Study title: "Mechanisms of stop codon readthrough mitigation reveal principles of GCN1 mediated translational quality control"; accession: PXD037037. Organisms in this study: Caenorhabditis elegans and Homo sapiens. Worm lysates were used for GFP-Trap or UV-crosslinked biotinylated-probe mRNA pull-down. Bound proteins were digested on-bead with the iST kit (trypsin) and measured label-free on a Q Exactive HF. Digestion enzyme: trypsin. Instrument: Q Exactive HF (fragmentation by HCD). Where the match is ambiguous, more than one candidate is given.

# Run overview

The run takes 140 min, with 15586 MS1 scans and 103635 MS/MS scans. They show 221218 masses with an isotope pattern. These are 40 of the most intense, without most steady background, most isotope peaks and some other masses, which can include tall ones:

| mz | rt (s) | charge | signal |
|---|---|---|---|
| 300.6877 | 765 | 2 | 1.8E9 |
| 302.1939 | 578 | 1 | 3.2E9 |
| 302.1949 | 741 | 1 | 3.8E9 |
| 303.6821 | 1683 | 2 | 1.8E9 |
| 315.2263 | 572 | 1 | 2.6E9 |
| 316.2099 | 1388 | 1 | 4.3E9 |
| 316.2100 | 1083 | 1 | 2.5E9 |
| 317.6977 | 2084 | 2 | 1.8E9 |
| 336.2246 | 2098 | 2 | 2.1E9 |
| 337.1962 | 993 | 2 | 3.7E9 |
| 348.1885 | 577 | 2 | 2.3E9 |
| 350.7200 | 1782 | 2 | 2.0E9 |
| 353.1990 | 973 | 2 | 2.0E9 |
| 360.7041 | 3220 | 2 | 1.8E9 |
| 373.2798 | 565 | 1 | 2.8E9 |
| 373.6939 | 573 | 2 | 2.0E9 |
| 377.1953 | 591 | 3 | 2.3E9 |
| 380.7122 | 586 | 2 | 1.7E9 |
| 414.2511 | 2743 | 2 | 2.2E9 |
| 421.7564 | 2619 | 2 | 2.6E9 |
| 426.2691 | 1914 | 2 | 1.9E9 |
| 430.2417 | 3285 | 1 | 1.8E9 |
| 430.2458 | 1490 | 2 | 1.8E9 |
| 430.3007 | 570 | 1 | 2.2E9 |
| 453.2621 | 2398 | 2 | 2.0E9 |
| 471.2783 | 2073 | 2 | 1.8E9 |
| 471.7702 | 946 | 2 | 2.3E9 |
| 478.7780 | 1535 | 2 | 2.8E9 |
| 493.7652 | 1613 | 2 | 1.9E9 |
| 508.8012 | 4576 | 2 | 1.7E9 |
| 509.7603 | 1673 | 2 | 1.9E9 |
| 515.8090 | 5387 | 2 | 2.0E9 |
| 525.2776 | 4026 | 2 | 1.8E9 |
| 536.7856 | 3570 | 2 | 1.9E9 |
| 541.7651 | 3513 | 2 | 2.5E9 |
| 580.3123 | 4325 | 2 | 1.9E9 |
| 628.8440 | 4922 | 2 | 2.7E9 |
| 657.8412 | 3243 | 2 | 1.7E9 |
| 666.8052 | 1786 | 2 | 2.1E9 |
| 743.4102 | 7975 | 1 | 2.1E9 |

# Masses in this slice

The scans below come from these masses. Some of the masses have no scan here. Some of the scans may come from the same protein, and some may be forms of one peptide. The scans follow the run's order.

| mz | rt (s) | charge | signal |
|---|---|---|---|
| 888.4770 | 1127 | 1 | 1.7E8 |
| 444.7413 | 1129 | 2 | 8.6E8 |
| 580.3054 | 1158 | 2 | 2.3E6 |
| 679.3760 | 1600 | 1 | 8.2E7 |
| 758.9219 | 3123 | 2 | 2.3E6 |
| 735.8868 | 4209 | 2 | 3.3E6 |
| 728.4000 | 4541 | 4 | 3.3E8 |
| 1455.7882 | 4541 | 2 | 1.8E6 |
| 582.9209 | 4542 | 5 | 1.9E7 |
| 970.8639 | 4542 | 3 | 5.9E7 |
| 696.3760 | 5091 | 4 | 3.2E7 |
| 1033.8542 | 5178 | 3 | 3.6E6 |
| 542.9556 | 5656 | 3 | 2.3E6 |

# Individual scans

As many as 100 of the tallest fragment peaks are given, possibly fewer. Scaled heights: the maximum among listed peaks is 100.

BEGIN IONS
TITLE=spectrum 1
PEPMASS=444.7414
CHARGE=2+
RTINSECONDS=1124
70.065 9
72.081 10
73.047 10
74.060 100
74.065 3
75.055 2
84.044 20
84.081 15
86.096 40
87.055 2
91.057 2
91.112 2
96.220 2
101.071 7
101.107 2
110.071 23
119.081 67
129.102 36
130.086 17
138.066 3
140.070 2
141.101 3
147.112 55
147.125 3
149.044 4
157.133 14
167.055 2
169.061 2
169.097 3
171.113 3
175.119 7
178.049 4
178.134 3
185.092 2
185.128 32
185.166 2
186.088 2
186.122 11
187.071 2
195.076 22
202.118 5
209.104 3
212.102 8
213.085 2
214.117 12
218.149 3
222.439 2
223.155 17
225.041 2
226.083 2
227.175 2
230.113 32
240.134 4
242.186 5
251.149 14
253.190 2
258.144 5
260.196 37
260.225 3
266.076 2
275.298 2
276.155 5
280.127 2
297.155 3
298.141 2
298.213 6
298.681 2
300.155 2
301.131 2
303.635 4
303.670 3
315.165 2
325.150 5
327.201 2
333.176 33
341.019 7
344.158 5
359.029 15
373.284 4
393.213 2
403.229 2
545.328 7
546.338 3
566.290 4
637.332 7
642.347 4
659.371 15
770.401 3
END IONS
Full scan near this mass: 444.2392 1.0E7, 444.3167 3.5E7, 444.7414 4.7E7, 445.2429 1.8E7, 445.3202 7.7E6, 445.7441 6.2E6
Fragment matches: 72.081 [imm. V] | 74.060 [a_1] | 84.044 [imm. E-H2O] | 84.081 [imm. K-NH3] | 86.096 [imm. L/I] | 87.055 [imm. N] | 101.071 [imm. Q] | 101.107 [imm. K] | 129.102 [y_1-H2O] | 130.086 [y_1-NH3] | 147.112 [y_1] | 169.061 [int. GE-H2O] | 171.113 [int. LG] | 186.122 [int. NV-CO] | 187.071 [int. GE] | 202.118 [a_2] | 212.102 [b_2-H2O] | 213.085 [b_2-NH3] | 214.117 [int. NV] | 230.113 [b_2] | 258.144 [y_2-H2O] | 276.155 [y_2] | 300.155 [int. LGE] | 315.165 [y_3-H2O] | 327.201 [int. NVL] | 333.176 [y_3] | 344.158 [b_3] | 545.328 [y_5] | 642.347 [y_6-NH3] | 659.371 [y_6] | 770.401 [y_7-NH3]
First choice: TQNVLGEK
Match probability: 98%
Source protein: Small ribosomal subunit protein uS3 (RPS3, P23396, Homo sapiens)

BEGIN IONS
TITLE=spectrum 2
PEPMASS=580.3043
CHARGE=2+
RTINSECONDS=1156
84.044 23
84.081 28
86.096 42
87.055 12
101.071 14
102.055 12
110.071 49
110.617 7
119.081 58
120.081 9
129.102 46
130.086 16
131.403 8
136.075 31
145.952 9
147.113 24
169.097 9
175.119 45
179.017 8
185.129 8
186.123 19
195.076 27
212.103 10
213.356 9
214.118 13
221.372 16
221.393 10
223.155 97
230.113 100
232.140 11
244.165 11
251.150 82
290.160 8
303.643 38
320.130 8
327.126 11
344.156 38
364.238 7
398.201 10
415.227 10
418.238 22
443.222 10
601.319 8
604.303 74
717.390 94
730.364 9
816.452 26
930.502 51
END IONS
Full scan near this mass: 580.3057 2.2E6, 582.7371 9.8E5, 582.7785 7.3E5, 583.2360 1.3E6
Against scan 1, the neutral mass is about 271.13 Da heavier. Recurring here: scan 1's b_2 and b_3. Moved by the same mass: scan 1's y_1 to 418.238 (y_3 here), y_3 to 604.303 (y_5 here), y_5 to 816.452 (y_7 here), y_6 to 930.502 (y_8 here).
Fragment matches: 84.044 [imm. E-H2O] | 86.096 [imm. L/I] | 87.055 [imm. N] | 101.071 [imm. Q] | 102.055 [imm. E] | 175.119 [y_1] | 186.123 [int. NV-CO] | 212.103 [b_2-H2O] | 214.118 [int. NV] | 230.113 [b_2] | 232.140 [y_2] | 327.126 [b_3-NH3] | 344.156 [b_3] | 415.227 [a_4] | 418.238 [y_3] | 443.222 [b_4] | 604.303 [y_5] | 717.390 [y_6] | 816.452 [y_7] | 930.502 [y_8]
First choice: TQNVLGEK(+58.01)GR
Match probability: 75%
Not ruled out: something unlisted (confidence 25%)
Source protein: Small ribosomal subunit protein uS3 (RPS3, P23396, Homo sapiens), if the peptide is right

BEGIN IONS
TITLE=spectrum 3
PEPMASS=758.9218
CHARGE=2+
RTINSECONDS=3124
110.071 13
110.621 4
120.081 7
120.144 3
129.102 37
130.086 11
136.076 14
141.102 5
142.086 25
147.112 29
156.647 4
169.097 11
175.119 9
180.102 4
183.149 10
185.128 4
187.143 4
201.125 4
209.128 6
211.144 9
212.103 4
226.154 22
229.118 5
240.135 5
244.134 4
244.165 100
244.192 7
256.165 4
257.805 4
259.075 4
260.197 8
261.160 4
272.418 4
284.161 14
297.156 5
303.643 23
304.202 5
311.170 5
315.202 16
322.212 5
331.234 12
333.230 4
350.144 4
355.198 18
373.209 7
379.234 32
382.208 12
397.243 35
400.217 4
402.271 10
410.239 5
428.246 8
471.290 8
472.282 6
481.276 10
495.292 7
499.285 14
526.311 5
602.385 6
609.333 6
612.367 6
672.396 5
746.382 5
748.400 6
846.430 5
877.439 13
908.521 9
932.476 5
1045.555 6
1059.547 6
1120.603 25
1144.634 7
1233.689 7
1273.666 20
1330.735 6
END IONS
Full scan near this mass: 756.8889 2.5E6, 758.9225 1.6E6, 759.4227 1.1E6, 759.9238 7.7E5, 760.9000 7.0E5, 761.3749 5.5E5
Fragment matches: 110.071 [imm. H] | 129.102 [y_1-H2O] | 130.086 [y_1-NH3] | 147.112 [y_1] | 183.149 [int. PL-CO] | 201.125 [int. SI] | 211.144 [int. PL] | 226.154 [y_2-H2O] | 229.118 [int. VE] | 244.165 [y_2] | 256.165 [a_2] | 284.161 [b_2] | 350.144 [int. PDH] | 355.198 [y_3-H2O] | 373.209 [y_3] | 379.234 [b_3-H2O] | 397.243 [b_3] | 472.282 [y_4] | 609.333 [b_5] | 672.396 [y_6] | 746.382 [b_6] | 908.521 [y_8] | 932.476 [b_8] | 1045.555 [b_9] | 1120.603 [y_10] | 1144.634 [b_10] | 1233.689 [y_11] | 1273.666 [b_11] | 1330.735 [y_12]
First choice: K(+58.01)PLPDHVSIVEPK
Match probability: 75%
Not ruled out: something unlisted (confidence 25%)
Source protein: Small ribosomal subunit protein uS3 (RPS3, P23396, Homo sapiens), if the peptide is right

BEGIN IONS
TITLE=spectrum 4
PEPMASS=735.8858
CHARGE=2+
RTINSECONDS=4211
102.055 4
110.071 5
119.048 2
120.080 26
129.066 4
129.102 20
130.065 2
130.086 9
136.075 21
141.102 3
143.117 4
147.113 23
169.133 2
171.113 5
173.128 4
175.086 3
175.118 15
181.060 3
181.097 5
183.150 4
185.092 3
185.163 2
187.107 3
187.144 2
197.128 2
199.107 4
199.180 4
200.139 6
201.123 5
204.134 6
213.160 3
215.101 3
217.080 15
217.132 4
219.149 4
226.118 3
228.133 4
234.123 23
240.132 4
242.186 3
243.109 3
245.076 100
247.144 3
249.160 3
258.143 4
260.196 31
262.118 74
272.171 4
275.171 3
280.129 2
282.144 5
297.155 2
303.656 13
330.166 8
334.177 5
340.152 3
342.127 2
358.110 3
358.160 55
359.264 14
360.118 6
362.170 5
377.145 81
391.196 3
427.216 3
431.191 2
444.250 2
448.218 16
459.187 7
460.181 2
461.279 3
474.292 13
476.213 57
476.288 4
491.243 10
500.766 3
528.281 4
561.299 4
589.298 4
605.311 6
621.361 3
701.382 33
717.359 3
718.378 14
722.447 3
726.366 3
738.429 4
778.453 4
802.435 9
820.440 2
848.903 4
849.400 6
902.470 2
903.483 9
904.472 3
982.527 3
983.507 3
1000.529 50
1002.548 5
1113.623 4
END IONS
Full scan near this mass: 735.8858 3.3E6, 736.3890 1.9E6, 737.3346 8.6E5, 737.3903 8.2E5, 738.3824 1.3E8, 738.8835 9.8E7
Fragment matches: 102.055 [imm. E] | 129.102 [y_1-H2O] | 130.086 [y_1-NH3] | 147.113 [y_1] | 217.080 [a_2] | 245.076 [b_2] | 258.143 [y_2-NH3] | 275.171 [y_2] | 330.166 [a_3] | 340.152 [b_3-H2O] | 358.160 [b_3] | 427.216 [int. PISE] | 491.243 [y_4] | 500.766 [y_9(2+)] | 701.382 [y_6] | 802.435 [y_7] | 903.483 [y_8] | 982.527 [y_9-H2O] | 983.507 [y_9-NH3] | 1000.529 [y_9] | 1113.623 [y_10]
First choice: DEILPTTPISEQK
Match probability: 99%
Source protein: Small ribosomal subunit protein uS3 (RPS3, P23396, Homo sapiens)

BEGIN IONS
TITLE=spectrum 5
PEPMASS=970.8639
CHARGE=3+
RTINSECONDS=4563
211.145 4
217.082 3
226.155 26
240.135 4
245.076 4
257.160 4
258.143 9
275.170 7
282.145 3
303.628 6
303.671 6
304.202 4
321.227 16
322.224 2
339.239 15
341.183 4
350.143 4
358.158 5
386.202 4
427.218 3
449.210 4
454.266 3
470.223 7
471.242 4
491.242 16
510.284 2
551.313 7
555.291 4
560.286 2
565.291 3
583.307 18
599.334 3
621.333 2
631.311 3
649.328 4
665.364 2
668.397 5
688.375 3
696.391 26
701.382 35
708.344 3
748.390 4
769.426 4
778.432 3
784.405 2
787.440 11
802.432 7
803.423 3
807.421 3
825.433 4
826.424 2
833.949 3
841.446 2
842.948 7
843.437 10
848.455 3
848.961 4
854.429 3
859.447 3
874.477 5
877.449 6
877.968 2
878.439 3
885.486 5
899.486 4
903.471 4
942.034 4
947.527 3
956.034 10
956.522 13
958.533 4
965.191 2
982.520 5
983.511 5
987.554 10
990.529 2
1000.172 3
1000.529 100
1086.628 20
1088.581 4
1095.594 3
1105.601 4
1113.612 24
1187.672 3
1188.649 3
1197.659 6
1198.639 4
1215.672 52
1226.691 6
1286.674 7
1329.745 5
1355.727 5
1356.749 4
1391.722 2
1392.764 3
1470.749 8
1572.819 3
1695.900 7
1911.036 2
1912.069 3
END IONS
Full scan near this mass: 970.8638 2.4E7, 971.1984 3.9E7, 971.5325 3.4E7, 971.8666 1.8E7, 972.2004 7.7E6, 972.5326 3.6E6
Relative to scan 4, the neutral mass is about 1439.81 Da heavier. Recurring here: scan 4's y_2, y_4, y_6, y_7, y_8, y_9 and y_10.
Fragment matches: 211.145 [int. PL] | 217.082 [int. SE] | 226.155 [b_2] | 245.076 [int. DE] | 257.160 [y_2-H2O] | 258.143 [y_2-NH3] | 275.170 [y_2] | 321.227 [b_3-H2O] | 339.239 [b_3] | 341.183 [int. PKD] | 350.143 [int. PDH] | 358.158 [int. DEI] | 386.202 [y_3-H2O] | 427.218 [int. PISE] | 449.210 [int. PDHV] | 454.266 [int. VEPK] | 470.223 [int. EPKD] | 471.242 [int. DEIL] | 491.242 [y_4] | 551.313 [b_5] | 583.307 [int. PKDEI] | 599.334 [b_11-H2O(2+)] | 649.328 [int. PDHVSI] | 688.375 [b_6] | 696.391 [int. PKDEIL] | 701.382 [y_6] | 769.426 [b_7-H2O] | 778.432 [b_14(2+)] | 784.405 [y_7-H2O] | 787.440 [b_7] | 802.432 [y_7] | 833.949 [b_15-H2O(2+)] | 842.948 [b_15(2+)] | 848.455 [y_15(2+)] | 848.961 [y_15(2+) 13C] | 874.477 [b_8] | 899.486 [b_16(2+)] | 903.471 [y_8] | 947.527 [b_17-NH3(2+)] | 956.034 [b_17(2+)] | 965.191 [p-NH3(3+)] | 982.520 [y_9-H2O] | 983.511 [y_9-NH3] | 987.554 [b_9] | 1000.529 [y_9] | 1086.628 [b_10] | 1095.594 [y_10-H2O] | 1105.601 [b_20(2+)] | 1113.612 [y_10] | 1187.672 [a_11] | 1197.659 [b_11-H2O] | 1198.639 [b_11-NH3] | 1215.672 [b_11] | 1226.691 [y_11] | 1286.674 [y_23(2+)] | 1355.727 [y_12] | 1391.722 [y_25(2+)] | 1470.749 [y_13] | 1695.900 [y_15] | 1911.036 [b_17]
First choice: KPLPDHVSIVEPKDEILPTTPISEQK
Match probability: 99%
Source protein: Small ribosomal subunit protein uS3 (RPS3, P23396, Homo sapiens)

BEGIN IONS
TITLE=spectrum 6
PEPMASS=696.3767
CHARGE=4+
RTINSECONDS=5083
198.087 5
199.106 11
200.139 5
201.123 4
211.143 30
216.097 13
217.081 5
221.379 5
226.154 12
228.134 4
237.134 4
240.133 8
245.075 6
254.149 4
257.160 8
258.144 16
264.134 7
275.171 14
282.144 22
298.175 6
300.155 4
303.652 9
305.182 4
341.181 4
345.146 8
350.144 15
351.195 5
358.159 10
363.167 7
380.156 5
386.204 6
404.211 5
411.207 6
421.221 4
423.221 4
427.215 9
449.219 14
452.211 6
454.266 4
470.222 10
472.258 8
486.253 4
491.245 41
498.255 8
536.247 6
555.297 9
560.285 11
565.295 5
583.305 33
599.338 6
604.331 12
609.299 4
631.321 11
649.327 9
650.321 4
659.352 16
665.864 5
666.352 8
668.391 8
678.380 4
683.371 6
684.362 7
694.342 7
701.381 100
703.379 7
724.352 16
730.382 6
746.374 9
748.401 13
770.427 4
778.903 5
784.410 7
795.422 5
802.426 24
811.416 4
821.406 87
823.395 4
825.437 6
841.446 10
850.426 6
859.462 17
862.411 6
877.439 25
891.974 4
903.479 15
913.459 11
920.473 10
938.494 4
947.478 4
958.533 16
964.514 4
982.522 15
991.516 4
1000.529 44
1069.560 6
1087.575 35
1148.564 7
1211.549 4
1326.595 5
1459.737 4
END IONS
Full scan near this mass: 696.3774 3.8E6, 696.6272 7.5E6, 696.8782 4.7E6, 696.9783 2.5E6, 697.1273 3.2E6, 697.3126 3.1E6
Relative to scan 5, this peptide measures about 128.09 Da lighter. Shared peaks include scan 5's y_2, y_4, y_6, y_7, y_8 and y_9. Shifted by that mass: that scan's b_3 to 211.143 (b_2 here), b_5 to 423.221 (b_4 here), b_6 to 560.285 (b_5 here), b_7 to 659.352 (b_6 here), b_8 to 746.374 (b_7 here).
Fragment matches: 199.106 [int. PT] | 201.123 [int. SI] | 211.143 [b_2] | 217.081 [int. SE] | 226.154 [int. PK] | 237.134 [int. HV] | 245.075 [int. DE] | 257.160 [y_2-H2O] | 258.144 [y_2-NH3] | 275.171 [y_2] | 282.144 [int. PTT-H2O] | 298.175 [int. PIS] | 300.155 [int. PTT] | 341.181 [int. PKD] | 350.144 [int. PDH] | 351.195 [y_6(2+)] | 358.159 [int. DEI] | 386.204 [y_3-H2O] | 404.211 [y_3] | 423.221 [b_4] | 427.215 [int. PISE] | 454.266 [int. VEPK] | 470.222 [int. EPKD] | 486.253 [int. KDEI] | 491.245 [y_4] | 536.247 [int. PDHVS] | 560.285 [b_5] | 583.305 [int. PKDEI] | 604.331 [y_5] | 649.327 [int. PDHVSI] | 659.352 [b_6] | 678.380 [y_12(2+)] | 683.371 [y_6-H2O] | 684.362 [y_6-NH3] | 701.381 [y_6] | 746.374 [b_7] | 778.903 [b_14(2+)] | 784.410 [y_7-H2O] | 802.426 [y_7] | 841.446 [b_8-H2O] | 859.462 [b_8] | 891.974 [b_16(2+)] | 903.479 [y_8] | 958.533 [b_9] | 982.522 [y_9-H2O] | 1000.529 [y_9] | 1069.560 [b_10-H2O] | 1087.575 [b_10]
First choice: PLPDHVSIVEPKDEILPTTPISEQK
Match probability: 99%
Source protein: Small ribosomal subunit protein uS3 (RPS3, P23396, Homo sapiens)

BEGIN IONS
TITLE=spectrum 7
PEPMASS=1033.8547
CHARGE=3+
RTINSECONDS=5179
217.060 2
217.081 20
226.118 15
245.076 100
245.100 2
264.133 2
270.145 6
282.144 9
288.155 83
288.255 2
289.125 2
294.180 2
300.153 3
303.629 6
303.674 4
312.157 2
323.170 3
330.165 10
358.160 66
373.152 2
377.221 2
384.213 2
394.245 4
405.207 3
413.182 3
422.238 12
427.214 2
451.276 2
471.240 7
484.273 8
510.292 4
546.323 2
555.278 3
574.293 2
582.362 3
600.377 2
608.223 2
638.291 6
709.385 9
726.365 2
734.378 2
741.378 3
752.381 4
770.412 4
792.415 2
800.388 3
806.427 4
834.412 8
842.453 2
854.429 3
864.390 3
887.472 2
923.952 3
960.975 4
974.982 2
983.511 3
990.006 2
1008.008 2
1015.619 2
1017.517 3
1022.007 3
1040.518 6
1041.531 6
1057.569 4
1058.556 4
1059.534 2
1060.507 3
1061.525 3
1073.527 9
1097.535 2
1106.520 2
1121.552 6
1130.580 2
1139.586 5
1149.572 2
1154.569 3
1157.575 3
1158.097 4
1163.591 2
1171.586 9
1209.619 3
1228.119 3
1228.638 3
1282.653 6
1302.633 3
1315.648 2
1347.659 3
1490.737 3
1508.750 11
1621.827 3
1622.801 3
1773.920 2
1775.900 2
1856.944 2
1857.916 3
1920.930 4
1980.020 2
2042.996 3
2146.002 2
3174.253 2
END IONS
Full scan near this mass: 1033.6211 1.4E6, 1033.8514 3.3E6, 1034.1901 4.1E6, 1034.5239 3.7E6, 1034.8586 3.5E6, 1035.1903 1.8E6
Fragment matches: 217.081 [a_2] | 226.118 [int. PQ] | 245.076 [b_2] | 270.145 [y_3-H2O] | 282.144 [int. PTT-H2O] | 288.155 [y_3] | 294.180 [int. PVP] | 300.153 [int. PTT] | 323.170 [int. PQP] | 330.165 [a_3] | 358.160 [b_3] | 373.152 [int. M(+15.99)PQ] | 413.182 [int. PPAM(+15.99)] | 422.238 [int. PQPV] | 427.214 [int. PISE] | 471.240 [b_4] | 484.273 [y_5] | 510.292 [int. PTTPI] | 555.278 [int. PISEQ] | 638.291 [int. PPAM(+15.99)PQ] | 709.385 [y_7] | 752.381 [b_7-H2O] | 990.006 [b_18(2+)] | 1008.008 [y_19-H2O(2+)] | 1057.569 [y_11-CH4SO] | 1060.507 [y_20(2+)] | 1121.552 [y_11] | 1347.659 [y_13] | 1775.900 [y_17]
First choice: DEILPTTPISEQKGGK(+58.01)PEPPAM(+15.99)PQPVPTA
Match probability: 20%
Not ruled out: DEILPTTPISEQK(+58.01)GGKPEPPAM(+15.99)PQPVPTA (confidence 20%); something unlisted (confidence 60%)
Same sequence; the site is what is uncertain.
Source protein: Small ribosomal subunit protein uS3 (RPS3, P23396, Homo sapiens), if the peptide is right

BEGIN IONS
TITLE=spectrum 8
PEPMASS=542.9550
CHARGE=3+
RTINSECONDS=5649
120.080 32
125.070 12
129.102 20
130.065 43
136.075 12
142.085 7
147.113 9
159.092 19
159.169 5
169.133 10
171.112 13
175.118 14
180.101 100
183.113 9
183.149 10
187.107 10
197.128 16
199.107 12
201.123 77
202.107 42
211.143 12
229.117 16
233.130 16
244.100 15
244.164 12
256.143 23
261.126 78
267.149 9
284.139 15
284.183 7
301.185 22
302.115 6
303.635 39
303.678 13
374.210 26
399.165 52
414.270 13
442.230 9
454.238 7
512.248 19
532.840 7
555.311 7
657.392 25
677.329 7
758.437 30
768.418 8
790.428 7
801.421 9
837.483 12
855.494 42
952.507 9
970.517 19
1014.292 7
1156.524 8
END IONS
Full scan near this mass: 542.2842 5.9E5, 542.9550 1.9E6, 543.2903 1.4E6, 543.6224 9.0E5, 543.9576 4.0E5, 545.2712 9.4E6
Fragment matches: 129.102 [y_1-H2O] | 147.113 [y_1] | 159.092 [imm. W] | 197.128 [b_2-CH4SO] | 233.130 [a_2] | 244.164 [y_2] | 261.126 [b_2] | 301.185 [y_3] | 374.210 [b_3] | 399.165 [int. PWD] | 414.270 [y_4] | 442.230 [int. PTGK(+58.01)] | 512.248 [int. LPWD] | 555.311 [int. PTGK(+58.01)I] | 657.392 [y_6] | 758.437 [y_7] | 837.483 [y_8-H2O] | 855.494 [y_8] | 952.507 [y_9-H2O] | 970.517 [y_9]
First choice: IM(+15.99)LPWDPTGK(+58.01)IGPK
Match probability: 75%
Not ruled out: something unlisted (confidence 25%)
Source protein: Small ribosomal subunit protein uS3 (RPS3, P23396, Homo sapiens), if the peptide is right

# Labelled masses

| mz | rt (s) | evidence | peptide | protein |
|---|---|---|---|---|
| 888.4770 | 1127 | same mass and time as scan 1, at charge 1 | TQNVLGEK | RPS3 |
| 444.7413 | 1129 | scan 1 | TQNVLGEK | RPS3 |
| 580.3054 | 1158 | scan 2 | TQNVLGEK(+58.01)GR (uncertain) | RPS3, if the peptide is right |
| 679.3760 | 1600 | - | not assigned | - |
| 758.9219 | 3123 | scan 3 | K(+58.01)PLPDHVSIVEPK (uncertain) | RPS3, if the peptide is right |
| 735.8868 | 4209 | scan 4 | DEILPTTPISEQK | RPS3 |
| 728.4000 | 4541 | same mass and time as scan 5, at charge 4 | KPLPDHVSIVEPKDEILPTTPISEQK | RPS3 |
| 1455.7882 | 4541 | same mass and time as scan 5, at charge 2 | KPLPDHVSIVEPKDEILPTTPISEQK | RPS3 |
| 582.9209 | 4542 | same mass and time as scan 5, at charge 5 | KPLPDHVSIVEPKDEILPTTPISEQK | RPS3 |
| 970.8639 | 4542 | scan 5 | KPLPDHVSIVEPKDEILPTTPISEQK | RPS3 |
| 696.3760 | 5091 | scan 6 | PLPDHVSIVEPKDEILPTTPISEQK | RPS3 |
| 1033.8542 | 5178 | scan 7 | DEILPTTPISEQKGGK(+58.01)PEPPAM(+15.99)PQPVPTA (only a guess) | RPS3, if the peptide is right |
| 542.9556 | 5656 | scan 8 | IM(+15.99)LPWDPTGK(+58.01)IGPK (uncertain) | RPS3, if the peptide is right |

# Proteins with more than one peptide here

- Scans 1, 4, 5 and 6: 4 peptides of Small ribosomal subunit protein uS3 (RPS3, P23396, Homo sapiens). These scans cover residues 55-62 and 202-227 of its 243 residues. Scans 2, 3, 7 and 8 may belong here too.